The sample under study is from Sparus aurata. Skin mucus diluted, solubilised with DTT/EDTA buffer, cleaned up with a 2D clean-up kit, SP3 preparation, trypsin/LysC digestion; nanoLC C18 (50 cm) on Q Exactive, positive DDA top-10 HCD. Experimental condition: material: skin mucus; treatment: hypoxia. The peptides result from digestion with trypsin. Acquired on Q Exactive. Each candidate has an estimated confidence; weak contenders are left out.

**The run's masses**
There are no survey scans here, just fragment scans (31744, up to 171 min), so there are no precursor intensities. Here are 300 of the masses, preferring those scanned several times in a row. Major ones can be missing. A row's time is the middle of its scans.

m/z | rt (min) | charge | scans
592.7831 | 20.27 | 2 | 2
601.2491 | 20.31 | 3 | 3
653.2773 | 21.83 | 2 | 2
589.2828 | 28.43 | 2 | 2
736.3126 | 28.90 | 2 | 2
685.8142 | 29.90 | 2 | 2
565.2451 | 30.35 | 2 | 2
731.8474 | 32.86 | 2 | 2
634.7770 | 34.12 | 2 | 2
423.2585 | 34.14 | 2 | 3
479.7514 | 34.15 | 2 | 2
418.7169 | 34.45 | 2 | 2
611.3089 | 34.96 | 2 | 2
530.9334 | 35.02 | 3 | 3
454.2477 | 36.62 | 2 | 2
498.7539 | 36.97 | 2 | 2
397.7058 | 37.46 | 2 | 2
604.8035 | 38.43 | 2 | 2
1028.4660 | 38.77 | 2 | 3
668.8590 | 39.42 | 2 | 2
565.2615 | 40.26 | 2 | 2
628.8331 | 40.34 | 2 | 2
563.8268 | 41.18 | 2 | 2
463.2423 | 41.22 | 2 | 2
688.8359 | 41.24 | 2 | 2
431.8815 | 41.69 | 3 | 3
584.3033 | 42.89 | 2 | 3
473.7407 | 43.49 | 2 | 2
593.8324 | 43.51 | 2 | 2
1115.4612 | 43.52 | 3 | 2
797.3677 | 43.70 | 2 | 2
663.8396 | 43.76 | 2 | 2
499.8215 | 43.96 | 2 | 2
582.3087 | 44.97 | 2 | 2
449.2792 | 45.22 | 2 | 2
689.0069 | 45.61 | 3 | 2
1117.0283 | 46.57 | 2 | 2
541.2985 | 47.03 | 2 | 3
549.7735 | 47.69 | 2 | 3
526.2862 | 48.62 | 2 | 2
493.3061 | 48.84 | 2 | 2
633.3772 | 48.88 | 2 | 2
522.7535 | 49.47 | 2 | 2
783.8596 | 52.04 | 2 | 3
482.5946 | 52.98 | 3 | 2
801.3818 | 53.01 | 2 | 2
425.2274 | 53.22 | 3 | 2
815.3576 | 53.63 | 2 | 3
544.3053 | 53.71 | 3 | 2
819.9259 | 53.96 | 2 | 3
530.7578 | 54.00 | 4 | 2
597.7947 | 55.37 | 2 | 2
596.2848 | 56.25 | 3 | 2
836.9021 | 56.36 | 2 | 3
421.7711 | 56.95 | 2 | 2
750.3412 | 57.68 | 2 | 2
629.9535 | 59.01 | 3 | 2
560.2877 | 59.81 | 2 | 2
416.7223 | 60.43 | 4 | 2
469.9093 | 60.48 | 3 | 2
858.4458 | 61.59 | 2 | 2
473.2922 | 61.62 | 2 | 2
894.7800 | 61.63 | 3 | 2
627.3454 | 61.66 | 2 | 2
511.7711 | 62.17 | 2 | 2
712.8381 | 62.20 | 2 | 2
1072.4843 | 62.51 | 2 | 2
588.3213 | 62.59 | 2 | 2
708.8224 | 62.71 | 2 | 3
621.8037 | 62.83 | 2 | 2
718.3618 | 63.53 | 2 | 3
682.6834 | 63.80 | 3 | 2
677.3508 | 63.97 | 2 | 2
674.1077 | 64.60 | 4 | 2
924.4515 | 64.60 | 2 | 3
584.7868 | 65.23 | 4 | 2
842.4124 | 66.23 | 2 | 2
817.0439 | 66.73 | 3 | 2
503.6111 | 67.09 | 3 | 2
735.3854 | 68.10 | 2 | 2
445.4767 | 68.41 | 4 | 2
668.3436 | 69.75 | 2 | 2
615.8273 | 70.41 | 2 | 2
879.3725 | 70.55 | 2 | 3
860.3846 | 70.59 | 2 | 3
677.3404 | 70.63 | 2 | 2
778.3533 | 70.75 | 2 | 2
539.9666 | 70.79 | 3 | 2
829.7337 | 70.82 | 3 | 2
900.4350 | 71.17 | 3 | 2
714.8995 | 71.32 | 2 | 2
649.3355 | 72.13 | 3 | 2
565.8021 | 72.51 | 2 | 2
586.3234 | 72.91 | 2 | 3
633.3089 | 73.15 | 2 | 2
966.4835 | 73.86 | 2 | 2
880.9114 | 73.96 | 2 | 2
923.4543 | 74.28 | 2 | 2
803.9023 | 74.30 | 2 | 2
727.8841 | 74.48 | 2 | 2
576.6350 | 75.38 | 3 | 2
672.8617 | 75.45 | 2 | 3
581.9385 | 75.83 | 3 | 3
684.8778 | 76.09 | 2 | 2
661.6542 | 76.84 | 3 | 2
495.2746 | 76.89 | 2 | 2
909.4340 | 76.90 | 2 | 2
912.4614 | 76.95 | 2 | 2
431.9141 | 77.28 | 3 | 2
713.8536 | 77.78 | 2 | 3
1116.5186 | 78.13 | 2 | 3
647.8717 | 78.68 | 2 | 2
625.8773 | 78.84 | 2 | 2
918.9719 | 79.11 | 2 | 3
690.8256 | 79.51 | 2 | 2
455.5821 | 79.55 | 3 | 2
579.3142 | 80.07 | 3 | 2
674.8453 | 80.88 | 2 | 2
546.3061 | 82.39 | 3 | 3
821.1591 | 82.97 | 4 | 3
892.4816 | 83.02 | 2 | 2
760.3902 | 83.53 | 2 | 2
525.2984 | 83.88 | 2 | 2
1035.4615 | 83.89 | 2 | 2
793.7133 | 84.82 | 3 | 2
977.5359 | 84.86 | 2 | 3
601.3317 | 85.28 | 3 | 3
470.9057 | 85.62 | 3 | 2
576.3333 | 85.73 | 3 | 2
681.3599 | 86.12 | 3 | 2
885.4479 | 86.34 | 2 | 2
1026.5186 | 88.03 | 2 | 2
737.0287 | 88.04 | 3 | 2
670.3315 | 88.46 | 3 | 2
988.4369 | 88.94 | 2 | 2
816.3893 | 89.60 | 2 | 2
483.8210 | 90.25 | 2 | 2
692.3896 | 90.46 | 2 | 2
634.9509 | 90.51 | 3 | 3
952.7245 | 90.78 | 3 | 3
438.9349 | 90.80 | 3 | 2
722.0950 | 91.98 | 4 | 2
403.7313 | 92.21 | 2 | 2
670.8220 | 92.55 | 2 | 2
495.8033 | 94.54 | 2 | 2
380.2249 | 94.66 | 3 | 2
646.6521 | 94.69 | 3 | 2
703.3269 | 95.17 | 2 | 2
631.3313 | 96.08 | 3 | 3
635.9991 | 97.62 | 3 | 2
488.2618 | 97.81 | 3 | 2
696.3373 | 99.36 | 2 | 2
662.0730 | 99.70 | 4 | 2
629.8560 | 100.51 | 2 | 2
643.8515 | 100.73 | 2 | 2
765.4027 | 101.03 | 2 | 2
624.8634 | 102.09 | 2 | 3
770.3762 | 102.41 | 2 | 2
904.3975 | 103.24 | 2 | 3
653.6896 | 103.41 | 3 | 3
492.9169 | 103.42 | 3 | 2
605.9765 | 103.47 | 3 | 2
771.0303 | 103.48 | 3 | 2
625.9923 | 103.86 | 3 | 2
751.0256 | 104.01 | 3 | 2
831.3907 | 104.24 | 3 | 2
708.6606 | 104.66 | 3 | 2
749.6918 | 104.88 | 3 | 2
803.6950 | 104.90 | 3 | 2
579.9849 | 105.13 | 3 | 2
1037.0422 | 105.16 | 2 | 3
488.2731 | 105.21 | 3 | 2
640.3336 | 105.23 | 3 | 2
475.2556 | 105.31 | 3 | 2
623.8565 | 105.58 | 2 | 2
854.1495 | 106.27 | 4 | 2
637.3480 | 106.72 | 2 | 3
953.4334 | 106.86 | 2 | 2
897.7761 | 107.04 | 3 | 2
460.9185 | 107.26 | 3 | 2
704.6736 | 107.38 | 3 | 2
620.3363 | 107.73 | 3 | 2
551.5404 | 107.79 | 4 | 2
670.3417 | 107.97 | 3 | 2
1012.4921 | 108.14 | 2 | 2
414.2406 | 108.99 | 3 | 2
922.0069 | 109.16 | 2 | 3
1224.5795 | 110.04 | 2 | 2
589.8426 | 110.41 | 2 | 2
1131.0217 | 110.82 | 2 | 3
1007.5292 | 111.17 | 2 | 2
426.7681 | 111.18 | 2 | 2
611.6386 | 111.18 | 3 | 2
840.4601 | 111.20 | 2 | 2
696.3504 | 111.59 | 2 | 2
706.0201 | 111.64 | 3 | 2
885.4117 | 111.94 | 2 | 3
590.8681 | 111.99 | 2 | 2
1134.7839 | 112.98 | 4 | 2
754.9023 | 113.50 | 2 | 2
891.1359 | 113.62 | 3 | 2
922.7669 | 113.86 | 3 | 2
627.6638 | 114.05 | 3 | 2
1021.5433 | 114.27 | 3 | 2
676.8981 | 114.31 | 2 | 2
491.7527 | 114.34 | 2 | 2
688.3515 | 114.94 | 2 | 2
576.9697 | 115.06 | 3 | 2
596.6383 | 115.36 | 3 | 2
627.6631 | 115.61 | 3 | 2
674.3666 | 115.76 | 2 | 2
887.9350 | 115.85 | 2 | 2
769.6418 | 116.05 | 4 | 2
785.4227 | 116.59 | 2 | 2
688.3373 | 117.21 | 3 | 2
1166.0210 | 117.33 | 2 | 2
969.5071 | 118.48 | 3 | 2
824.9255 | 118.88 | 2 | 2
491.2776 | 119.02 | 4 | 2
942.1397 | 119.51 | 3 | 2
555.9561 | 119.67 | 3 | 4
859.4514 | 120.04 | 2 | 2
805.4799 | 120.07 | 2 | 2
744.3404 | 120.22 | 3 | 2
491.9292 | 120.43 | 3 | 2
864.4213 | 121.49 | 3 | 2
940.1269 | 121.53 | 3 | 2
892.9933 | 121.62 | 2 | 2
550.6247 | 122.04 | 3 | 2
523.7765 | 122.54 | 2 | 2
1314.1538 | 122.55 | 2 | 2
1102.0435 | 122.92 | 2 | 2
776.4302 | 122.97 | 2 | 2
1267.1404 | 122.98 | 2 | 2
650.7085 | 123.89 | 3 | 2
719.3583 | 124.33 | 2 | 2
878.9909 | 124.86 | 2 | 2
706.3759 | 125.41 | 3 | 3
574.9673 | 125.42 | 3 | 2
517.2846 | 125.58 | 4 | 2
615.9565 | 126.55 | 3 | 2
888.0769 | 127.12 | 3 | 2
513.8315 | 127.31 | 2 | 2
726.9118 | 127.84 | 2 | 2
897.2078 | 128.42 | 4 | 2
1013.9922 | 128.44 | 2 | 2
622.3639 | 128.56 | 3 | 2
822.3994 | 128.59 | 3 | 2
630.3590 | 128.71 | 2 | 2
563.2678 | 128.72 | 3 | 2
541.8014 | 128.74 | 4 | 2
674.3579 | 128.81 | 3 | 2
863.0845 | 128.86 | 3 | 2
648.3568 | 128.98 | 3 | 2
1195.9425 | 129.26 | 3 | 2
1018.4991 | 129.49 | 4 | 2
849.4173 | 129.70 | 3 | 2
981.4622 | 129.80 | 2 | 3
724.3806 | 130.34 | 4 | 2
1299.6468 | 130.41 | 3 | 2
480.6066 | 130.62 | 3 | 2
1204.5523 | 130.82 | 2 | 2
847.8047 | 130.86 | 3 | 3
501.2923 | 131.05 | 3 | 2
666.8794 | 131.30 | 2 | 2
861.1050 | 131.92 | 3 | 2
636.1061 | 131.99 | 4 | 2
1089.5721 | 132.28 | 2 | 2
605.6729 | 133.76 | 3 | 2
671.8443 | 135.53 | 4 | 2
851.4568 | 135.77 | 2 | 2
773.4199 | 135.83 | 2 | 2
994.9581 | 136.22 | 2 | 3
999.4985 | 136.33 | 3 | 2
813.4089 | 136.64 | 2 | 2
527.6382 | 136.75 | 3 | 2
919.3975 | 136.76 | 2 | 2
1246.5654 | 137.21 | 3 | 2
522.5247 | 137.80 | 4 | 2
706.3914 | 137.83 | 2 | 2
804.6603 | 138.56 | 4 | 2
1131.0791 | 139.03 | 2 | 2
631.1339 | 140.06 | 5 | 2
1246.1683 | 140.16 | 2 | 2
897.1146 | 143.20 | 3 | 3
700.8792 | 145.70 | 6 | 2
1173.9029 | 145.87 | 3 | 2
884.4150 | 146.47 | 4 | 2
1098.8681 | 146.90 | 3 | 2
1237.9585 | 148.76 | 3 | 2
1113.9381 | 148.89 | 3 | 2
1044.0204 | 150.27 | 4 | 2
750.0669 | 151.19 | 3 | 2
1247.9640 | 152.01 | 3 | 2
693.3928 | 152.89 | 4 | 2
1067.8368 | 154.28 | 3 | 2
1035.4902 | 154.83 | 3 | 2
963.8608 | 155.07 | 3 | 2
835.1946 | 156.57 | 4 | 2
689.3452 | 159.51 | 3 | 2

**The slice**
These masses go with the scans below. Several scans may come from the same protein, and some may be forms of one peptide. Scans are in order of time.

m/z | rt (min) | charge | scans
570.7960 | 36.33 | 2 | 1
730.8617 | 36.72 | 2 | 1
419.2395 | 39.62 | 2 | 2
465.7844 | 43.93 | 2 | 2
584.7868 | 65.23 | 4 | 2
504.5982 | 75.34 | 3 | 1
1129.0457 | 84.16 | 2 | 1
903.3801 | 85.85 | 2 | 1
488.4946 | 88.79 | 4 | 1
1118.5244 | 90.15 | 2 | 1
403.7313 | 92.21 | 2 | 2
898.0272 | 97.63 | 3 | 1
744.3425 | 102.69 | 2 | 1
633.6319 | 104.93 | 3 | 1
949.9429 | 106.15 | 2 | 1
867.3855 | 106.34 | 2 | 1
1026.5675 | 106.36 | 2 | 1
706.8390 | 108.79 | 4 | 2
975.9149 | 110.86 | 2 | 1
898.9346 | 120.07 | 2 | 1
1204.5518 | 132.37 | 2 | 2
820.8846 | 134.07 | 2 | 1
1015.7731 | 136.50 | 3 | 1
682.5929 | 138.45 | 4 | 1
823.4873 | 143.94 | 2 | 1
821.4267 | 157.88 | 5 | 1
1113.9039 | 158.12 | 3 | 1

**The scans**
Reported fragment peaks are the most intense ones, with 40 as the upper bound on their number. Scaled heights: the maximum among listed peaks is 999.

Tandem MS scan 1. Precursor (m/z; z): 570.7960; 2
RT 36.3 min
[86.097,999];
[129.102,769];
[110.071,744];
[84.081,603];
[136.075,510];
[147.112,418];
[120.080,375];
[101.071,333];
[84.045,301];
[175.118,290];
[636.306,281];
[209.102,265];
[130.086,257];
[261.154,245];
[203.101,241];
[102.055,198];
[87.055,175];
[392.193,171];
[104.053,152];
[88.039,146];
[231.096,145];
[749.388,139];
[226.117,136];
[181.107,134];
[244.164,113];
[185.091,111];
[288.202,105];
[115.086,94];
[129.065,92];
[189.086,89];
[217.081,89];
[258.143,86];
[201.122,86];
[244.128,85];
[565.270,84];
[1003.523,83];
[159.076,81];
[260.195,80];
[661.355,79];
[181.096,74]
Fragment annotation: 86.097 Imm-L/I | 129.102 y1-H2O | 110.071 Imm-H | 84.081 Imm-K-NH3 | 147.112 y1 | 84.045 Imm-E-H2O | 636.306 b6 | 209.102 b2 | 130.086 y1-NH3 | 261.154 y2 | 102.055 Imm-E | 87.055 Imm-N | 392.193 y3 | 104.053 Imm-M | 749.388 b7 | 181.107 a2 | 244.128 y2-NH3 | 565.270 b5 | 1003.523 y9
Assignment: HAELNAIMNK [very high]
From: Deoxycytidylate deaminase (LOC115581070, A0A671W2G8)

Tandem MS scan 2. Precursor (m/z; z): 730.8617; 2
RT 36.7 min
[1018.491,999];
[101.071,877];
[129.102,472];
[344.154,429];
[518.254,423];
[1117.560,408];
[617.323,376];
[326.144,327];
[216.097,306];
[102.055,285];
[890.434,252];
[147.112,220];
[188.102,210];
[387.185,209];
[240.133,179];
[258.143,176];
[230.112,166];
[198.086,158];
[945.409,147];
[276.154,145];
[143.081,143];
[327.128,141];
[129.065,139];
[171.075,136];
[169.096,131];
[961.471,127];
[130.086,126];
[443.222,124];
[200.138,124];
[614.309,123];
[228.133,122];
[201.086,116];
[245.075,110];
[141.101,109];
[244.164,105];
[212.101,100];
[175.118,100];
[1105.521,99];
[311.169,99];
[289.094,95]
Fragment annotation: 1018.491 y9 | 101.071 Imm-Q | 129.102 y1-H2O | 344.154 b3 | 518.254 y4 | 1117.560 y10 | 617.323 y5 | 326.144 b3-H2O | 216.097 b2 | 102.055 Imm-E | 890.434 y7 | 147.112 y1 | 188.102 a2 | 387.185 y3-NH3 | 258.143 y2-H2O | 230.112 internal-TQ | 198.086 b2-H2O | 276.154 y2 | 327.128 b3-NH3 | 129.065 internal-GA | 961.471 y8 | 130.086 y1-NH3 | 443.222 b4 | 200.138 internal-QV-CO | 614.309 y11-H2O++ | 228.133 internal-QV | 212.101 internal-TQ-H2O | 289.094 internal-GAC[Carbamidomethyl]
Assignment: NTQVGAC[Carbamidomethyl]IVNQEK [very high]
From: Deoxycytidylate deaminase (LOC115581070, A0A671W2G8)

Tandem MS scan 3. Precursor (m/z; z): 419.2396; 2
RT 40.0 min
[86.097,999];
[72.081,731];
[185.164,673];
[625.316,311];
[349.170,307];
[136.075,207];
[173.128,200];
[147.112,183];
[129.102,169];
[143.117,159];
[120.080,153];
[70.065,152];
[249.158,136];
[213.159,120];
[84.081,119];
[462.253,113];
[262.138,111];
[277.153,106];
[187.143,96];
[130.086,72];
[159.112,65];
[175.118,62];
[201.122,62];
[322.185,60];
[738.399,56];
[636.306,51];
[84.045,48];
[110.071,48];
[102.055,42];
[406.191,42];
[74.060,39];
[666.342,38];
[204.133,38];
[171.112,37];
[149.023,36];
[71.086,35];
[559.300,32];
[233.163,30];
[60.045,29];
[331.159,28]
Fragment annotation: 86.097 Imm-L/I | 72.081 Imm-V | 185.164 a2 | 625.316 y5 | 349.170 y3 | 136.075 Imm-Y | 173.128 internal-LS-CO | 147.112 y1 | 129.102 y1-H2O | 249.158 internal-IY-CO | 213.159 b2 | 84.081 Imm-K-NH3 | 462.253 y4 | 262.138 y2 | 277.153 internal-IY | 130.086 y1-NH3 | 201.122 internal-LS | 738.399 y6 | 60.045 Imm-S | 331.159 y3-H2O
Assignment: VIYLSDK [very high]
From: a variant or close relative of Deoxycytidylate deaminase (LOC115581070, A0A671W2G8)

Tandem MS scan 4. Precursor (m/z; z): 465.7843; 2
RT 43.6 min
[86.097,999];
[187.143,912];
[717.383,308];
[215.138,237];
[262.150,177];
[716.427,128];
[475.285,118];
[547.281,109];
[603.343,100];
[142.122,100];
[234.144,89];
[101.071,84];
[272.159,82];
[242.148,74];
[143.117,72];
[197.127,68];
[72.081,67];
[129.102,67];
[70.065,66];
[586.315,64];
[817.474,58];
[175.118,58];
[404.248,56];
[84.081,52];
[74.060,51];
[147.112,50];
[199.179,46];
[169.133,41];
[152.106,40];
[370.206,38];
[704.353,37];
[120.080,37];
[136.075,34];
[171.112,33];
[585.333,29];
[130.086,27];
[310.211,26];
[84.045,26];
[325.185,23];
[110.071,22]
Fragment annotation: 86.097 Imm-L/I | 187.143 a2 | 215.138 b2 | 716.427 y7 | 475.285 y5 | 603.343 y6 | 234.144 y2 | 101.071 Imm-Q | 242.148 internal-IQ | 143.117 internal-GI-CO | 197.127 b2-H2O | 129.102 y1-H2O | 586.315 y6-NH3 | 817.474 y8 | 404.248 y4 | 84.081 Imm-K-NH3 | 74.060 Imm-T | 147.112 y1 | 370.206 internal-IQAG | 171.112 internal-GI | 585.333 y6-H2O | 130.086 y1-NH3 | 310.211 b3-H2O | 84.045 Imm-Q-NH3
Assignment: LTIQAGISK [very high]
From: a variant or close relative of Deoxycytidylate deaminase (LOC115581070, A0A671W2G8)

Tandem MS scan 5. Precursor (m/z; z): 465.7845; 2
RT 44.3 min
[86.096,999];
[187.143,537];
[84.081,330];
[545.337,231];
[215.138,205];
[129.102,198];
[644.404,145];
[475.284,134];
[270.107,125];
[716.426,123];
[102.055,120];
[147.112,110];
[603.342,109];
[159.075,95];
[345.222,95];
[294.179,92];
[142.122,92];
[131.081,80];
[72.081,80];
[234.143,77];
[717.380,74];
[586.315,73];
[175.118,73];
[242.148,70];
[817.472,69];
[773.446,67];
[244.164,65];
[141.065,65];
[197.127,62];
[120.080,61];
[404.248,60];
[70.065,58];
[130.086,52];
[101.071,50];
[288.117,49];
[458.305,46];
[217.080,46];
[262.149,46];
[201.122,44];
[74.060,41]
Same precursor as scan 4. Shared peaks include scan 4's b2, y1, y2, y4, y5, y6, y7 and y8.
Fragment annotation: 86.096 Imm-L/I | 187.143 a2 | 84.081 Imm-K-NH3 | 215.138 b2 | 129.102 y1-H2O | 475.284 y5 | 716.426 y7 | 147.112 y1 | 603.342 y6 | 234.143 y2 | 586.315 y6-NH3 | 242.148 internal-IQ | 817.472 y8 | 197.127 b2-H2O | 404.248 y4 | 130.086 y1-NH3 | 101.071 Imm-Q | 201.122 internal-IS | 74.060 Imm-T
Assignment: LTIQAGISK [very high]
From: a variant or close relative of Deoxycytidylate deaminase (LOC115581070, A0A671W2G8)
Probably mixed in: ASEVSIGIR (2+), giving 159.075 b2 | 175.118 y1 | 288.117 b3 | 345.222 y3 | 458.305 y4 | 545.337 y5 | 644.404 y6 | 773.446 y7

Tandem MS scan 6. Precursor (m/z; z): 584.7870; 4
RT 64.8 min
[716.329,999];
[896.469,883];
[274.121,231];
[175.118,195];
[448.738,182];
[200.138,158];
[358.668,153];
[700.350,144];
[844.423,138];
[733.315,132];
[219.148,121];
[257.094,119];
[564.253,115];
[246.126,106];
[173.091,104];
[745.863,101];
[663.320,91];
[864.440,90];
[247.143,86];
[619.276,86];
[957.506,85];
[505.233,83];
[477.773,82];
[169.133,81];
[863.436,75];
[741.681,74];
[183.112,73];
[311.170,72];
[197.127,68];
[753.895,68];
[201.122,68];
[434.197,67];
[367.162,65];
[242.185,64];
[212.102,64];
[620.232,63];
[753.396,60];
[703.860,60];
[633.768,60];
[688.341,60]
Fragment annotation: 716.329 y7 | 274.121 b2 | 175.118 y1 | 358.668 y7++ | 844.423 y8 | 733.315 b6 | 246.126 a2 | 173.091 internal-TA | 745.863 y14++ | 619.276 y6 | 957.506 y9 | 505.233 y5 | 741.681 y20+++ | 434.197 y4 | 367.162 b6++ | 242.185 internal-LK | 212.102 internal-PN | 688.341 y19+++
Assignment: IC[Carbamidomethyl]ANHHITTAMELKPNAGSDR [very high]
From: Ran-specific GTPase-activating protein (ranbp1, A0A671YKS9)

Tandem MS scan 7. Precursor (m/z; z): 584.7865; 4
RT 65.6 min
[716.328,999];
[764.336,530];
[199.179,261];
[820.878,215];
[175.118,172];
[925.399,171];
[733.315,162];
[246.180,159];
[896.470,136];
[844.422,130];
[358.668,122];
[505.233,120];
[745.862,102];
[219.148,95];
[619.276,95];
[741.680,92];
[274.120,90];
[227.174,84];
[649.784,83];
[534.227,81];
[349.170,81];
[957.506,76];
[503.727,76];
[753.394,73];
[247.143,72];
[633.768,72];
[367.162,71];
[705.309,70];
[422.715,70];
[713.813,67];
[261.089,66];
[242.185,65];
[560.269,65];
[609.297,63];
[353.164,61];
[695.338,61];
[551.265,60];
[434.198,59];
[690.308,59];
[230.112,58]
Same precursor as scan 6. The peaks in common include that scan's y5, y6, y7, y7++, y8, y9, y14++ and y20+++.
Fragment annotation: 716.328 y7 | 175.118 y1 | 733.315 b6 | 844.422 y8 | 358.668 y7++ | 505.233 y5 | 745.862 y14++ | 619.276 y6 | 741.680 y20+++ | 274.120 b2 | 957.506 y9 | 367.162 b6++ | 422.715 y8++ | 261.089 internal-ME | 242.185 internal-LK | 560.269 b10++ | 609.297 y11++ | 695.338 y13++ | 551.265 b10-H2O++ | 434.198 y4 | 690.308 b12++
Assignment: IC[Carbamidomethyl]ANHHITTAMELKPNAGSDR [very high]
From: Ran-specific GTPase-activating protein (ranbp1, A0A671YKS9)

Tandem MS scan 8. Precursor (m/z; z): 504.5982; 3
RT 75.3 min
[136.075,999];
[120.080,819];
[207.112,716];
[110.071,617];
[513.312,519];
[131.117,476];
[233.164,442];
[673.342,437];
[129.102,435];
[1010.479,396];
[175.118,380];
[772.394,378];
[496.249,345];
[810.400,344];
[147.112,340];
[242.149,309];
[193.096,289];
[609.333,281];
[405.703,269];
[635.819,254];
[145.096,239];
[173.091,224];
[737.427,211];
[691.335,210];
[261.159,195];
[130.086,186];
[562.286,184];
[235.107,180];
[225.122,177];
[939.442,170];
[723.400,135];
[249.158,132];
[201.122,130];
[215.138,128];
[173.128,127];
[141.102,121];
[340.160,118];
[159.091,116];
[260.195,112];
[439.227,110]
Fragment annotation: 120.080 Imm-F | 110.071 Imm-H | 513.312 y4 | 233.164 internal-FI-CO | 673.342 y5 | 1010.479 y8 | 175.118 y1 | 810.400 y6 | 242.149 b2 | 405.703 y6++ | 635.819 y10++ | 691.335 y11-NH3++ | 261.159 internal-FI | 562.286 y9++ | 225.122 b2-NH3 | 939.442 y7
Assignment: LQFIAEHC[Carbamidomethyl]PQLR [very high]
From: COP9 signalosome complex subunit 1 (GPS1, A0A671VGP9)

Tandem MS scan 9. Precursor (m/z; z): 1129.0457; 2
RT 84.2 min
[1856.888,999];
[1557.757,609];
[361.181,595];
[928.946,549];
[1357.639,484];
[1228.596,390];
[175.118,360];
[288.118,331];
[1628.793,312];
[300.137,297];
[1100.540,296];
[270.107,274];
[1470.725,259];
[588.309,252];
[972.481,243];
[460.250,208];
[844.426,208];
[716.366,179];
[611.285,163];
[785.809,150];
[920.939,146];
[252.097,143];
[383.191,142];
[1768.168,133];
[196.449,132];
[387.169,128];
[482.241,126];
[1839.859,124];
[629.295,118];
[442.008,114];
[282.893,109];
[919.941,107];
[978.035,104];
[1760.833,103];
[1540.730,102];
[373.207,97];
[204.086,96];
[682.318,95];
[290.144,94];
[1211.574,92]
Fragment annotation: 1856.888 y16 | 1557.757 y13 | 361.181 y3 | 928.946 y16++ | 1357.639 y11 | 1228.596 y10 | 175.118 y1 | 288.118 b3 | 1628.793 y14 | 300.137 internal-PMA | 1100.540 y9 | 270.107 b3-H2O | 1470.725 y12 | 588.309 y5 | 972.481 y8 | 460.250 y4 | 844.426 y7 | 716.366 y6 | 611.285 b6-H2O | 383.191 b4-H2O | 387.169 internal-PMAS | 1839.859 y16-NH3 | 629.295 b6 | 919.941 y16-H2O++ | 1540.730 y13-NH3 | 682.318 b7-H2O | 290.144 y2 | 1211.574 y10-NH3
Assignment: EGTLPMASLEQQQQQQVADR [very high]
From: RAD21 cohesin complex component a (RAD21, A0A671X6B4)

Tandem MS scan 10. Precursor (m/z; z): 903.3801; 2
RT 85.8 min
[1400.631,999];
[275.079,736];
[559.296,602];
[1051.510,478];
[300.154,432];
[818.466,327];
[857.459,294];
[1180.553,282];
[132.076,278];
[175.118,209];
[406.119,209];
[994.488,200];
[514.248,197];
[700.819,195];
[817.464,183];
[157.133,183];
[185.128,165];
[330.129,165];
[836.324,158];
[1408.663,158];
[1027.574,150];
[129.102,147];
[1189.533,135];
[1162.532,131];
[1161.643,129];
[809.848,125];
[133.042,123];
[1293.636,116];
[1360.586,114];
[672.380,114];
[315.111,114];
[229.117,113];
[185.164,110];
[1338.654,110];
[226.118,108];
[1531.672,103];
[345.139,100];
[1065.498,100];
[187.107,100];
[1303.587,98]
Fragment annotation: 1400.631 y12 | 275.079 b2 | 559.296 y4 | 857.459 y7 | 175.118 y1 | 406.119 b3 | 700.819 y12++ | 1189.533 y10 | 133.042 Imm-C(cam) | 672.380 y5 | 1531.672 y13 | 1303.587 y11
Assignment: NC[Carbamidomethyl]MPNGC[Carbamidomethyl]DGQLPWTR [very high]
From: Deoxycytidylate deaminase (LOC115581070, A0A671W2G8)

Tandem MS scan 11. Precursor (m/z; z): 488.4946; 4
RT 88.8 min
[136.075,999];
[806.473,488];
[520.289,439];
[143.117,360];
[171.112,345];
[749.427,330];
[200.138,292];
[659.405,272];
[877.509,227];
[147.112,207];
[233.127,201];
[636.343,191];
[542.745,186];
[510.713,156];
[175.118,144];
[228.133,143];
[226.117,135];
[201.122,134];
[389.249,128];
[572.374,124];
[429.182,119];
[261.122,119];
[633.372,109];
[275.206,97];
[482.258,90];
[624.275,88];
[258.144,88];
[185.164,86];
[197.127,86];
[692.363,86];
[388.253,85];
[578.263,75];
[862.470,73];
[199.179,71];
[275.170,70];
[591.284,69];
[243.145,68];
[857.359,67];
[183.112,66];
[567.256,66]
Fragment annotation: 136.075 Imm-Y | 520.289 y4 | 147.112 y1 | 233.127 a2 | 510.713 b8++ | 389.249 y3 | 261.122 b2 | 633.372 y5 | 275.206 y2 | 624.275 b10++ | 567.256 b9++
Assignment: YPYVC[Carbamidomethyl]HAELNAIMNKK [very high]
From: a variant or close relative of Deoxycytidylate deaminase (LOC115581070, A0A671W2G8)

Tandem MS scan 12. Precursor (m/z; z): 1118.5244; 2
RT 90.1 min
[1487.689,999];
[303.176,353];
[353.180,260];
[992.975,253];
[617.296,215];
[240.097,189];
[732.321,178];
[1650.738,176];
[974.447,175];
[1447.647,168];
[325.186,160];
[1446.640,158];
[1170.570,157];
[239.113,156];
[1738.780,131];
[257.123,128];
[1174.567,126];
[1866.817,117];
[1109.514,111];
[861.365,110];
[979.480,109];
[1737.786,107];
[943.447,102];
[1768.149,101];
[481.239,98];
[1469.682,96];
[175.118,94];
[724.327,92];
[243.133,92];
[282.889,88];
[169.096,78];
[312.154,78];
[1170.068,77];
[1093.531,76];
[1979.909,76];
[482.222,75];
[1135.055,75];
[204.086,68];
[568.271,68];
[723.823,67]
Fragment annotation: 1487.689 y13 | 303.176 y2 | 353.180 b3-NH3 | 617.296 y5 | 240.097 b2-NH3 | 732.321 y6 | 1650.738 y14 | 974.447 y8 | 239.113 b2-H2O | 1738.780 y15 isotope | 257.123 b2 | 1174.567 y10 | 1866.817 y16 | 1109.514 precursor-H2O++ | 861.365 y7 | 1737.786 y15 | 481.239 b4-H2O | 1469.682 y13-H2O | 175.118 y1 | 243.133 internal-IE | 1979.909 y17 | 482.222 b4-NH3 | 568.271 b5-H2O
Assignment: QQIESYPTDSILEDQADQR [very high]
From: SWI/SNF-related matrix-associated actin-dependent regulator of chromatin subfamily B member 1 (SMARCB1, A0A671X6S5)

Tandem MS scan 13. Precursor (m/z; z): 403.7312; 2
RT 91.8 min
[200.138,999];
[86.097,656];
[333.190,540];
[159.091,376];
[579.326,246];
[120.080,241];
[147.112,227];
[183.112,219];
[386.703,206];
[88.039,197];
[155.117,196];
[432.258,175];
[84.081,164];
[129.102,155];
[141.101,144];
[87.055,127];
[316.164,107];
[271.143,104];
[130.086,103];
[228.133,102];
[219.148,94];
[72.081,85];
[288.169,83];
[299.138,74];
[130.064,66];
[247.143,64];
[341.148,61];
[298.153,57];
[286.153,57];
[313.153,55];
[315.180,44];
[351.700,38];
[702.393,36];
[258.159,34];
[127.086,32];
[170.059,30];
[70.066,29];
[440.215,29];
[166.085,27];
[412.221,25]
Fragment annotation: no ion series assigned
Assignment: unknown

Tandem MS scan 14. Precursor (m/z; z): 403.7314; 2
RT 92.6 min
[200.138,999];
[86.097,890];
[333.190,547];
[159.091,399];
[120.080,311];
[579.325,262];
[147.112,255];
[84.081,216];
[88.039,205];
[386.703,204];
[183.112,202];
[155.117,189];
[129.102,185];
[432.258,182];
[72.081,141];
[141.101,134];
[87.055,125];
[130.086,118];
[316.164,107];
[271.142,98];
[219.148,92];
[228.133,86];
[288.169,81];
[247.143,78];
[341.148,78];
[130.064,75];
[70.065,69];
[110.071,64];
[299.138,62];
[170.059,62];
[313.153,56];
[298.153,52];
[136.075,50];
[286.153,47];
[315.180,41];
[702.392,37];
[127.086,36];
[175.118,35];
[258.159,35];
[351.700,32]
Fragment annotation: no ion series assigned
Assignment: unassigned

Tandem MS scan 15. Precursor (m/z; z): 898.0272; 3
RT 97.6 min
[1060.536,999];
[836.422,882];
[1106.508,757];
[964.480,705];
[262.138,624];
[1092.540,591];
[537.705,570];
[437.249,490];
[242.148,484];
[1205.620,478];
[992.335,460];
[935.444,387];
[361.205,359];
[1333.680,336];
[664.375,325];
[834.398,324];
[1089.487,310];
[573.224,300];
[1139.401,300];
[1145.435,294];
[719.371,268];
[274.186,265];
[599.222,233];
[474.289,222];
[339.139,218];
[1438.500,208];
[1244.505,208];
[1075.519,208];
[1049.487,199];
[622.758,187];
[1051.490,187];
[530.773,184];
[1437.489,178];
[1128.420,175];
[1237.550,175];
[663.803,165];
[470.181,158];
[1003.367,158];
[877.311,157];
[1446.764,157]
Fragment annotation: 1106.508 y11 | 262.138 y2 | 992.335 b8 | 935.444 y9 | 361.205 y3 | 834.398 y8 | 1089.487 y11-NH3 | 1139.401 b9 | 719.371 y7 | 599.222 b5 | 474.289 y4 | 339.139 b3 | 1438.500 b13-H2O isotope | 1049.487 y10 | 1437.489 b13-H2O | 1237.550 y12 | 470.181 b4 | 877.311 b7
Assignment: SNHMEYDDFGDGSMGNTDGGMLVDK [very high]
From: RAD21 cohesin complex component a (RAD21, A0A671X6B4)
Probably mixed in: TGSDNADNGGNAAVLQLQQGDQVYVR (3+), giving 274.186 y2 | 437.249 y3 | 664.375 y5 | 836.422 y7 | 964.480 y8 | 1003.367 b11 | 1092.540 y9 | 1145.435 b13 | 1205.620 y10 | 1244.505 b14 | 1333.680 y11 | 1446.764 y12

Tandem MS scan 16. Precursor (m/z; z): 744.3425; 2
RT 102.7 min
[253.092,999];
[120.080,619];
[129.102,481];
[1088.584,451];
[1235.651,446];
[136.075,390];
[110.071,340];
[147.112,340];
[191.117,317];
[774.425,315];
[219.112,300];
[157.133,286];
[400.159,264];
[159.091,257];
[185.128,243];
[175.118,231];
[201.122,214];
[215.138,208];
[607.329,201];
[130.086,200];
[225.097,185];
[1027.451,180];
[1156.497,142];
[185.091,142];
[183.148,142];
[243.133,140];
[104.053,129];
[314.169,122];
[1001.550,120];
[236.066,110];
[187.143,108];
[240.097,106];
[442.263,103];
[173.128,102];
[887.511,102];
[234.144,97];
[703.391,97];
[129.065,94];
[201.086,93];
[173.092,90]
Fragment annotation: 120.080 Imm-F | 129.102 y1-H2O | 147.112 y1 | 191.117 a2 | 219.112 b2 | 130.086 y1-NH3 | 1027.451 y9 | 1156.497 y10 | 234.144 y2
Assignment: AFLEDSTDVFESK [high]
From: Nucleoporin 58 (NUP58, A0A671VUZ2)
Probably mixed in: DHFSNLAVNAIMR (2+), giving 175.118 y1 | 253.092 b2 | 400.159 b3 | 703.391 y6 | 774.425 y7 | 887.511 y8 | 1001.550 y9 | 1088.584 y10 | 1235.651 y11

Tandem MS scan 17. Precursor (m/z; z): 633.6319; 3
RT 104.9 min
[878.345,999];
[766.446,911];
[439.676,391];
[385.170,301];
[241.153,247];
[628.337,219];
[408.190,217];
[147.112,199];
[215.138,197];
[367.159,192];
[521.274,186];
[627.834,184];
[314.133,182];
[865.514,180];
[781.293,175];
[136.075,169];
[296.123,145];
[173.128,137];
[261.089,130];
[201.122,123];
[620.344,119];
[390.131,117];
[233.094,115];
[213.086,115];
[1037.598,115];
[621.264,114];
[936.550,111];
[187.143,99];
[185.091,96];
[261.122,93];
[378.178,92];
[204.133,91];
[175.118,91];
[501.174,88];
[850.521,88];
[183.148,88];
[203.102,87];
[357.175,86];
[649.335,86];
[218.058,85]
Fragment annotation: 878.345 y7 | 439.676 y7++ | 147.112 y1 | 781.293 y6 | 136.075 Imm-Y | 201.122 y2-NH3 | 621.264 y5 | 378.178 y3 | 501.174 internal-PC[Carbamidomethyl]NE | 218.058 b2
Assignment: GC[Carbamidomethyl]TIYVTLLPC[Carbamidomethyl]NEC[Carbamidomethyl]AK [high]
From: a variant or close relative of Deoxycytidylate deaminase (LOC115581070, A0A671W2G8)

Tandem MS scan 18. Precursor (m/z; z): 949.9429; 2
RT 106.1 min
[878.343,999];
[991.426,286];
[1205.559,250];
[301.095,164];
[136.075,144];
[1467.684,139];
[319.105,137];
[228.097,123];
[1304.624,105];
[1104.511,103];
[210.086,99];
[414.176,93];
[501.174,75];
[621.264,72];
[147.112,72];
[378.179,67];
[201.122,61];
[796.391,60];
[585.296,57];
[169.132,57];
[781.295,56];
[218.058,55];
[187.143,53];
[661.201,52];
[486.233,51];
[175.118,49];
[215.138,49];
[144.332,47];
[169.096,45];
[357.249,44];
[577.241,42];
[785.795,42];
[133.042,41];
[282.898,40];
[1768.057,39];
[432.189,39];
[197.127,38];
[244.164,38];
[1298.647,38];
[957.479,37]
The same neutral mass as scan 17, at another charge. The peaks in common include that scan's b2, y1, y3, y5, y6 and y7.
Fragment annotation: 878.343 y7 | 991.426 y8 | 1205.559 y10 | 301.095 b3-H2O | 136.075 Imm-Y | 1467.684 y12 | 319.105 b3 | 1304.624 y11 | 1104.511 y9 | 414.176 b4-H2O | 501.174 internal-PC[Carbamidomethyl]NE | 621.264 y5 | 147.112 y1 | 378.179 y3 | 201.122 y2-NH3 | 781.295 y6 | 218.058 b2 | 187.143 internal-TI-CO | 661.201 internal-PC[Carbamidomethyl]NEC[Carbamidomethyl] | 215.138 internal-TI | 577.241 b5-H2O | 133.042 Imm-C(cam) | 432.189 b4 | 197.127 internal-TI-H2O
Assignment: GC[Carbamidomethyl]TIYVTLLPC[Carbamidomethyl]NEC[Carbamidomethyl]AK [very high]
From: a variant or close relative of Deoxycytidylate deaminase (LOC115581070, A0A671W2G8)

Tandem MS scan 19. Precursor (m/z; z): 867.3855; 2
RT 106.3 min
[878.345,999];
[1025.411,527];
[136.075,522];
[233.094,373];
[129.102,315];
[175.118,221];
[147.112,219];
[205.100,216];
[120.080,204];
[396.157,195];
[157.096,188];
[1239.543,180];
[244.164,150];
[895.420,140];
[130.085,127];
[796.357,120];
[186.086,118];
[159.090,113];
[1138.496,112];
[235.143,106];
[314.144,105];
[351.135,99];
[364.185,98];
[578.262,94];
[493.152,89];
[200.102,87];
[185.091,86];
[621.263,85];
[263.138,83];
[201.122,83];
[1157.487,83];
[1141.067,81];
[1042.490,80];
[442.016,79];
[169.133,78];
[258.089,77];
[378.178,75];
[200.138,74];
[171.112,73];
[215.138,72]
Fragment annotation: 878.345 y7 | 1025.411 y8 | 136.075 Imm-Y | 233.094 b2 | 129.102 y1-H2O | 147.112 y1 | 205.100 a2 | 120.080 Imm-F | 396.157 b3 | 1239.543 y10 | 130.085 y1-NH3 | 1138.496 y9 | 235.143 internal-YV-CO | 364.185 internal-YVT | 578.262 b5-H2O | 621.263 y5 | 263.138 internal-YV | 201.122 y2-NH3 | 258.089 internal-PC[Carbamidomethyl] | 378.178 y3 | 200.138 y2-H2O | 215.138 internal-TL
Assignment: TMYVTLFPC[Carbamidomethyl]NEC[Carbamidomethyl]AK [very high]
From: Deoxycytidylate deaminase (LOC115581070, A0A671W2G8)

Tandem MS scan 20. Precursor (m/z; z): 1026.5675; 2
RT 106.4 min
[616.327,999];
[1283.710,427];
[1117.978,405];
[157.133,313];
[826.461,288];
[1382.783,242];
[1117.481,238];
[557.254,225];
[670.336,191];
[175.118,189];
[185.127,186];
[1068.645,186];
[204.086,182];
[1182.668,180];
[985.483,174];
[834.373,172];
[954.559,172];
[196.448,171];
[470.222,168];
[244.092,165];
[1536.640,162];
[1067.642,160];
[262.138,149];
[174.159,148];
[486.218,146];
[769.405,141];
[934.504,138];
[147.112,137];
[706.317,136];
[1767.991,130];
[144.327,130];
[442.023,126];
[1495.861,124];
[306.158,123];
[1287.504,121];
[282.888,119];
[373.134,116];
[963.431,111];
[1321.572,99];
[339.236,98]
Fragment annotation: 616.327 y6 | 1283.710 y12 | 157.133 a2 | 826.461 y8 | 1382.783 y13 | 557.254 b5 | 670.336 b6 | 185.127 b2 | 1068.645 y10 isotope | 1182.668 y11 | 985.483 b9 | 954.559 y9 | 470.222 internal-PGSID | 244.092 internal-DQ | 1067.642 y10 | 262.138 y2 | 486.218 internal-IEDQ | 769.405 b7 | 934.504 y17++ | 147.112 y1 | 1495.861 y14 | 373.134 internal-EDQ | 339.236 internal-IKP
Assignment: AIEDQLVTDIKPIPGSIDK [very high]
From: RNA helicase (LOC115578451, A0A671Z2Y9)

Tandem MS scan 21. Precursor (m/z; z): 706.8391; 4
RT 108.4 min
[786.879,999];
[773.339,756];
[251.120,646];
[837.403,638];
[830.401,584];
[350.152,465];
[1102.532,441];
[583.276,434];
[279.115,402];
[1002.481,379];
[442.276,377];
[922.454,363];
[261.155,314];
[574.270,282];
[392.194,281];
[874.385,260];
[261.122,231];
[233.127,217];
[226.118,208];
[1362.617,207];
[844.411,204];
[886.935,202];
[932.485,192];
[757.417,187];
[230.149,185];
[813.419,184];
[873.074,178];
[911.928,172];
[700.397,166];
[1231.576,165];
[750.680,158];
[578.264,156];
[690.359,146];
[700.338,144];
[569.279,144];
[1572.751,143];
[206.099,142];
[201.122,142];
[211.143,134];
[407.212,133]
Fragment annotation: 773.339 b7 | 830.401 y14++ | 583.276 b10++ | 1002.481 b9 | 261.155 y2 | 574.270 b10-H2O++ | 392.194 y3 | 874.385 b8 | 932.485 y8 | 911.928 y15++ | 690.359 y6 | 700.338 y12++
Assignment: SADDRLDTKYPYVC[Carbamidomethyl]HAELNAIMNK [high]
From: Deoxycytidylate deaminase (LOC115581070, A0A671W2G8)

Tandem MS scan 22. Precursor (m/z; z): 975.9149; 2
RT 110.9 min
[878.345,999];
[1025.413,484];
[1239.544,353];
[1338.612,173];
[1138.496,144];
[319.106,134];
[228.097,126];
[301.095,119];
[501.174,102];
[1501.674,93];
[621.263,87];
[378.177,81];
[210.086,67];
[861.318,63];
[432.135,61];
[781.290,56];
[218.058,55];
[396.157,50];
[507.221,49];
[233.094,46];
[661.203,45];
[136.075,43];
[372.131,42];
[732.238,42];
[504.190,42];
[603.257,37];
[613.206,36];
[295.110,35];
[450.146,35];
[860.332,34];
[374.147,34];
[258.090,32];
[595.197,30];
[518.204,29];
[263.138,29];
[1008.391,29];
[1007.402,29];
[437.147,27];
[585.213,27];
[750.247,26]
Against scan 19, this peptide measures about 217.06 Da heavier. Shared peaks include scan 19's y3, y5, y7, y8, y9 and y10. Moved by the same mass: that scan's b2 to 450.146 (b4 here), b3 to 613.206 (b5 here).
Fragment annotation: 878.345 y7 | 1025.413 y8 | 1239.544 y10 | 1338.612 y11 | 1138.496 y9 | 319.106 b3 | 301.095 b3-H2O | 501.174 internal-PC[Carbamidomethyl]NE | 1501.674 y12 | 621.263 y5 | 378.177 y3 | 861.318 y7-NH3 | 432.135 b4-H2O | 781.290 y6 | 218.058 b2 | 396.157 internal-TMY | 507.221 y4 | 233.094 internal-TM | 661.203 internal-PC[Carbamidomethyl]NEC[Carbamidomethyl] | 136.075 Imm-Y | 372.131 internal-PC[Carbamidomethyl]N | 732.238 internal-PC[Carbamidomethyl]NEC[Carbamidomethyl]A | 603.257 y5-H2O | 613.206 b5 | 295.110 internal-MY | 450.146 b4 | 860.332 y7-H2O | 258.090 internal-PC[Carbamidomethyl] | 595.197 b5-H2O | 263.138 internal-YV | 1008.391 y8-NH3 | 1007.402 y8-H2O | 585.213 a5
Assignment: GC[Carbamidomethyl]TMYVTLFPC[Carbamidomethyl]NEC[Carbamidomethyl]AK [very high]
From: Deoxycytidylate deaminase (LOC115581070, A0A671W2G8)

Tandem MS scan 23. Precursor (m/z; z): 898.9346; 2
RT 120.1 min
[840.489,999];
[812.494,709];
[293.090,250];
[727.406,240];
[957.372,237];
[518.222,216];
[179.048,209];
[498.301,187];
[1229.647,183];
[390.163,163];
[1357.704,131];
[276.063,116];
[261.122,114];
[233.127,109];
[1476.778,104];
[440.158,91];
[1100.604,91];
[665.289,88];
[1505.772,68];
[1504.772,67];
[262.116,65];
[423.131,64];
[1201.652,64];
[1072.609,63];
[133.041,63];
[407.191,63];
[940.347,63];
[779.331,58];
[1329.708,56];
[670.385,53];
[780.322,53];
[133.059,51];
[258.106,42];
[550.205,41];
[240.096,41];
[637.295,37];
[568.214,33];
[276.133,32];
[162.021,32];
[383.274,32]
Fragment annotation: 840.489 b8 | 812.494 a8 | 293.090 y2 | 727.406 b7 | 957.372 y7 | 518.222 internal-PYEQ | 179.048 y1 | 498.301 b4 | 1229.647 b11 | 390.163 internal-PYE | 1357.704 b12 | 276.063 y2-NH3 | 261.122 internal-PY | 233.127 internal-PY-CO | 1476.778 a13 | 440.158 y3 | 1100.604 b10 | 665.289 internal-PYEQF | 1505.772 b13 isotope | 1504.772 b13 | 262.116 internal-FN | 423.131 y3-NH3 | 1201.652 a11 | 1072.609 a10 | 133.041 Imm-C(cam) | 940.347 y7-NH3 | 779.331 internal-PYEQFN | 1329.708 a12 | 670.385 b6 | 258.106 internal-EQ | 550.205 y4-H2O | 240.096 internal-EQ-H2O | 568.214 y4 | 276.133 internal-QF | 383.274 b3
Assignment: RLLDTAGIPYEQFNC[Carbamidomethyl] [very high]
From: Deoxycytidylate deaminase (LOC115581070, A0A671W2G8)

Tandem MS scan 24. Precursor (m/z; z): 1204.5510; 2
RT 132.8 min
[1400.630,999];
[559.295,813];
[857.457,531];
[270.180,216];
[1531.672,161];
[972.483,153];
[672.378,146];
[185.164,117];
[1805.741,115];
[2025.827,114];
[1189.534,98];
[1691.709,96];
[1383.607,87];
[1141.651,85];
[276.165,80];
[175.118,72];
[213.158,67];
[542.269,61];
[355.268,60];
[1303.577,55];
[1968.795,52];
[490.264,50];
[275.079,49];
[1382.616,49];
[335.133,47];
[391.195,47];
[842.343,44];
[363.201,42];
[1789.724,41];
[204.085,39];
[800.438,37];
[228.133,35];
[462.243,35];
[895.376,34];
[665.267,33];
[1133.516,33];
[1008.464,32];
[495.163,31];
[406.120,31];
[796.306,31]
Compared with scan 10, this peptide measures about 602.34 Da heavier. The peaks in common include that scan's y1, y4, y5, y7, y10, y11, y12 and y13. Moved by the same mass: that scan's b3 to 1008.464 (b9 here).
Fragment annotation: 1400.630 y12 | 559.295 y4 | 857.457 y7 | 270.180 b3 | 1531.672 y13 | 972.483 y8 | 672.378 y5 | 185.164 a2 | 1805.741 y15 | 2025.827 y17 | 1189.534 y10 | 1691.709 y14 | 1383.607 y12-NH3 | 276.165 y2 | 175.118 y1 | 213.158 b2 | 542.269 y4-NH3 | 1303.577 y11 | 1968.795 y16 | 275.079 internal-NC[Carbamidomethyl] | 1382.616 y12-H2O | 335.133 internal-GYN | 391.195 internal-GIGY | 800.438 y6 | 228.133 internal-GIG | 462.243 y3 | 1008.464 b9 | 495.163 internal-GYNC[Carbamidomethyl] | 406.120 internal-NC[Carbamidomethyl]M
Assignment: IVGIGYNC[Carbamidomethyl]MPNGC[Carbamidomethyl]DGQLPWTR [very high]
From: Deoxycytidylate deaminase (LOC115581070, A0A671W2G8)

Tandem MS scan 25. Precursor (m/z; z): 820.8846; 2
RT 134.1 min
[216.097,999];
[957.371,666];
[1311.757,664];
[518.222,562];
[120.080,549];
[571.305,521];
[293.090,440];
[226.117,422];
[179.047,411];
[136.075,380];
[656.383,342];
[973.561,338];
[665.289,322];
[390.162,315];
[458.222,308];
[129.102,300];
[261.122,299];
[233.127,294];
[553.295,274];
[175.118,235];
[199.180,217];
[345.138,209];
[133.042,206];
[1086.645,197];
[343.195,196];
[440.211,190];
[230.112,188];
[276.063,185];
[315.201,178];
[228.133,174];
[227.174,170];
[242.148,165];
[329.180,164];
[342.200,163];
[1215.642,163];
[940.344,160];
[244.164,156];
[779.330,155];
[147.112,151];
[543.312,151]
Compared with scan 23, this peptide measures about 156.10 Da lighter. The peaks in common include that scan's y1, y2 and y7. Shifted by that mass: scan 23's b3 to 227.174 (b2 here), b4 to 342.200 (b3 here), b7 to 571.305 (b6 here).
Fragment annotation: 957.371 y7 | 518.222 internal-PYEQ | 120.080 Imm-F | 571.305 b6 | 293.090 y2 | 179.047 y1 | 136.075 Imm-Y | 665.289 internal-PYEQF | 390.162 internal-PYE | 553.295 b6-H2O | 199.180 a2 | 345.138 internal-DTAG | 133.042 Imm-C(cam) | 343.195 internal-TAGI | 230.112 internal-TAG | 276.063 y2-NH3 | 227.174 b2 | 242.148 internal-AGI | 342.200 b3 | 940.344 y7-NH3 | 779.330 internal-PYEQFN | 543.312 a6
Assignment: LLDTAGIPYEQFNC[Carbamidomethyl] [high]
From: Deoxycytidylate deaminase (LOC115581070, A0A671W2G8)

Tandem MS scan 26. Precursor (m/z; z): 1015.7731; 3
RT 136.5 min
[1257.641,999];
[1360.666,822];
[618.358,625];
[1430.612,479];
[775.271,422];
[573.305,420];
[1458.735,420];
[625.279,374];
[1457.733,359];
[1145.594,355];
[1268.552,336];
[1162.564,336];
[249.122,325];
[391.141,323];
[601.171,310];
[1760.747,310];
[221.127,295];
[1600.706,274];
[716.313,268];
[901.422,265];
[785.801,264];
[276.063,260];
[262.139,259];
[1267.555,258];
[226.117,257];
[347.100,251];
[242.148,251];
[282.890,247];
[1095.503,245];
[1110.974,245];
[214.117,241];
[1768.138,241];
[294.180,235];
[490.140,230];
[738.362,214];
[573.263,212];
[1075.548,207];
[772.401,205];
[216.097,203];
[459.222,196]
Fragment annotation: no ion series assigned
Assignment: none found

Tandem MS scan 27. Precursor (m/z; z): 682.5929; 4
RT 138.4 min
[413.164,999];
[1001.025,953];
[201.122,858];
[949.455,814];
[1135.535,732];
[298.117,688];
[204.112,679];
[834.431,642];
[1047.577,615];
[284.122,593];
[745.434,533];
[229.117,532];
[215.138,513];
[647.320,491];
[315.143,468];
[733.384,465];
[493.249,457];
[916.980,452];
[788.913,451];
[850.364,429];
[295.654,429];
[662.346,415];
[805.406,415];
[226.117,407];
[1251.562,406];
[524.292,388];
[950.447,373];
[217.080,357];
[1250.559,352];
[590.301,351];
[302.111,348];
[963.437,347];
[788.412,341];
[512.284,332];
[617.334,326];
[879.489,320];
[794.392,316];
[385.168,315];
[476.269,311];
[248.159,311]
Fragment annotation: 413.164 internal-PGEE | 1001.025 y18++ | 201.122 y2-NH3 | 298.117 b2-NH3 | 284.122 internal-PGE | 315.143 b2 | 916.980 y16++ | 788.913 y13++ isotope | 226.117 internal-PAG | 788.412 y13++ | 512.284 y4 | 617.334 y10++
Assignment: WQPGEEPAGSIVQDSRLDHIFFAK [high]
From: Ubiquitin carboxyl-terminal hydrolase (UCHL5, A0A671VQX5)

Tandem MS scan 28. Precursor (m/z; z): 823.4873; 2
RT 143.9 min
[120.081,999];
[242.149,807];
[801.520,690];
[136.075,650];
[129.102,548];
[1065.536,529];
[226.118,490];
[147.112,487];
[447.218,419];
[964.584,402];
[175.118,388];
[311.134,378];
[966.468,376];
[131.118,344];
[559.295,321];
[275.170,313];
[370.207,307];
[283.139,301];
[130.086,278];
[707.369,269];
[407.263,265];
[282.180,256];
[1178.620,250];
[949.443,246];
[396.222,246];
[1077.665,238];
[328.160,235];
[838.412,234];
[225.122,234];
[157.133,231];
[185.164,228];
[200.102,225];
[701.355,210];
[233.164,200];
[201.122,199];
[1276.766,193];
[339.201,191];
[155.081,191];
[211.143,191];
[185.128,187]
Fragment annotation: 120.081 Imm-F | 242.149 b2 | 801.520 y7 | 136.075 Imm-Y | 129.102 y1-H2O | 147.112 y1 | 964.584 y8 | 370.207 b3 | 130.086 y1-NH3 | 407.263 y3 | 282.180 internal-PIA | 1077.665 y9 | 328.160 internal-QQA | 225.122 b2-NH3 | 157.133 internal-IA-CO | 200.102 internal-QA | 1276.766 y11 | 211.143 internal-PI | 185.128 internal-IA
Assignment: LQQAQLYPIAIFIK [very high]
From: Discs large MAGUK scaffold protein 3 (DLG3, A0A671UMS3)

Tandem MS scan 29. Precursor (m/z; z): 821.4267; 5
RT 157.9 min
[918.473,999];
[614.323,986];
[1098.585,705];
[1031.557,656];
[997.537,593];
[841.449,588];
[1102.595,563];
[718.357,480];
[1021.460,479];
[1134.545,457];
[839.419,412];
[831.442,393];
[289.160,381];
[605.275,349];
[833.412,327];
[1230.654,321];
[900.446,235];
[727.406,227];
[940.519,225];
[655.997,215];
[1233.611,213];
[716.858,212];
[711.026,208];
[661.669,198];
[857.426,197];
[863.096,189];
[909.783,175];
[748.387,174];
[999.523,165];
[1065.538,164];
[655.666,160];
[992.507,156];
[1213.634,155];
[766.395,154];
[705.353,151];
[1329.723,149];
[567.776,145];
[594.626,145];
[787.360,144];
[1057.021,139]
Fragment annotation: 614.323 y6 | 1098.585 y11 | 997.537 y10 | 841.449 y8 | 839.419 b24+++ | 289.160 y3 | 727.406 y7 | 940.519 y9 | 661.669 b19+++ | 863.096 b25+++ | 748.387 b21+++ | 1065.538 b20++ | 1057.021 b20-NH3++
Assignment: QTHALGRPGEVEEVAHSIAFLASDAASFITGVNLPIDGGR [high]
From: Zgc:101858 (zgc:101858, A0A671XMP5)

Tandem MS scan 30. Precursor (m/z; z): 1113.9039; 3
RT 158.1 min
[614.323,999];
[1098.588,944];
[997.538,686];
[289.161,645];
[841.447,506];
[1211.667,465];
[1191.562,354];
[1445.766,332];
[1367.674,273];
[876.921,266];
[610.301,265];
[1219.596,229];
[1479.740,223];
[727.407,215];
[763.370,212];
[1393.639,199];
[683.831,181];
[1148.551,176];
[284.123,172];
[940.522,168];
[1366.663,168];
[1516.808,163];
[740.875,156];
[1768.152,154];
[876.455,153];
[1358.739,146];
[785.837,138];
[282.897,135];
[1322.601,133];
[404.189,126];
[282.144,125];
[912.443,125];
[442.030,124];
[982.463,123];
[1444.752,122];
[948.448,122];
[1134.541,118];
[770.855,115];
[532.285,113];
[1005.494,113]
Relative to scan 29, this peptide measures about 763.41 Da lighter. Recurring here: that scan's y3, y6, y7, y8, y9, y10 and y11. Moved by the same mass, divided by the ion's charge: that scan's b20++ to 683.831 (b13++ here).
Fragment annotation: 614.323 y6 | 1098.588 y11 | 997.538 y10 | 289.161 y3 | 841.447 y8 | 1211.667 y12 | 1445.766 y14 | 1367.674 b13 isotope | 876.921 b17++ | 610.301 b12++ | 1219.596 b12 | 1479.740 b14 | 727.407 y7 | 683.831 b13++ | 1148.551 b11 | 284.123 b3 | 940.522 y9 | 1366.663 b13 | 1516.808 y15 | 1358.739 y13 | 404.189 y4 | 912.443 b18++ | 982.463 b20-H2O++ | 948.448 b9
Assignment: PGEVEEVAHSIAFLASDAASFITGVNLPIDGGR [very high]
From: Zgc:101858 (zgc:101858, A0A671XMP5)

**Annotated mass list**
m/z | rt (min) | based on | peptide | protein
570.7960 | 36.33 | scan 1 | HAELNAIMNK | Deoxycytidylate deaminase (A0A671W2G8)
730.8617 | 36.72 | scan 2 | NTQVGAC[Carbamidomethyl]IVNQEK | Deoxycytidylate deaminase (A0A671W2G8)
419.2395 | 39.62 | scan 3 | VIYLSDK | a variant or close relative of Deoxycytidylate deaminase (A0A671W2G8)
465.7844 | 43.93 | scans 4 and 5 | LTIQAGISK | a variant or close relative of Deoxycytidylate deaminase (A0A671W2G8)
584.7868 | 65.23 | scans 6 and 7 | IC[Carbamidomethyl]ANHHITTAMELKPNAGSDR | ranbp1
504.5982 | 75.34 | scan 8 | LQFIAEHC[Carbamidomethyl]PQLR | GPS1
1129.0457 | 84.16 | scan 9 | EGTLPMASLEQQQQQQVADR | RAD21
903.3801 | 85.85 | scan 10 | NC[Carbamidomethyl]MPNGC[Carbamidomethyl]DGQLPWTR | Deoxycytidylate deaminase (A0A671W2G8)
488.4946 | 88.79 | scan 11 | YPYVC[Carbamidomethyl]HAELNAIMNKK | a variant or close relative of Deoxycytidylate deaminase (A0A671W2G8)
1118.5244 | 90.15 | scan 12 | QQIESYPTDSILEDQADQR | SMARCB1
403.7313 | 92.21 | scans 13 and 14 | not assigned | -
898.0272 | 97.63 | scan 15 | SNHMEYDDFGDGSMGNTDGGMLVDK | RAD21
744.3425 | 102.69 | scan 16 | AFLEDSTDVFESK | NUP58
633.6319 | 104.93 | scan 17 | GC[Carbamidomethyl]TIYVTLLPC[Carbamidomethyl]NEC[Carbamidomethyl]AK | a variant or close relative of Deoxycytidylate deaminase (A0A671W2G8)
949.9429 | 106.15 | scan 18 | GC[Carbamidomethyl]TIYVTLLPC[Carbamidomethyl]NEC[Carbamidomethyl]AK | a variant or close relative of Deoxycytidylate deaminase (A0A671W2G8)
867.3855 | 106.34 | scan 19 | TMYVTLFPC[Carbamidomethyl]NEC[Carbamidomethyl]AK | Deoxycytidylate deaminase (A0A671W2G8)
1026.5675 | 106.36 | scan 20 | AIEDQLVTDIKPIPGSIDK | RNA helicase (A0A671Z2Y9)
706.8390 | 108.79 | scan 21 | SADDRLDTKYPYVC[Carbamidomethyl]HAELNAIMNK | Deoxycytidylate deaminase (A0A671W2G8)
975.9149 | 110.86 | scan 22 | GC[Carbamidomethyl]TMYVTLFPC[Carbamidomethyl]NEC[Carbamidomethyl]AK | Deoxycytidylate deaminase (A0A671W2G8)
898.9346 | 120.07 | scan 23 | RLLDTAGIPYEQFNC[Carbamidomethyl] | Deoxycytidylate deaminase (A0A671W2G8)
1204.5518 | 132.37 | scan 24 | IVGIGYNC[Carbamidomethyl]MPNGC[Carbamidomethyl]DGQLPWTR | Deoxycytidylate deaminase (A0A671W2G8)
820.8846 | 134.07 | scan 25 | LLDTAGIPYEQFNC[Carbamidomethyl] | Deoxycytidylate deaminase (A0A671W2G8)
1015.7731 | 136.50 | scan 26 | not assigned | -
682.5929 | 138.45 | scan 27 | WQPGEEPAGSIVQDSRLDHIFFAK | UCHL5
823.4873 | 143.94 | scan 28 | LQQAQLYPIAIFIK | DLG3
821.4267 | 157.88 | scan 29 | QTHALGRPGEVEEVAHSIAFLASDAASFITGVNLPIDGGR | Zgc:101858 (A0A671XMP5)
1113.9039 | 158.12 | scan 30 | PGEVEEVAHSIAFLASDAASFITGVNLPIDGGR | Zgc:101858 (A0A671XMP5)

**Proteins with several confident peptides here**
- Scans 1, 2, 3, 4, 5, 10, 11, 17, 18, 19, 21, 22, 23, 24 and 25: 13 peptides of Deoxycytidylate deaminase (LOC115581070, A0A671W2G8) or of its close relatives.
- Scans 9 and 15: 2 peptides of RAD21 cohesin complex component a (RAD21, A0A671X6B4). These scans cover residues 205-229 and 481-500 of its 639 residues.
- Scans 29 and 30: 2 peptides of Zgc:101858 (zgc:101858, A0A671XMP5). These scans cover residues 249-288 of its 294 residues.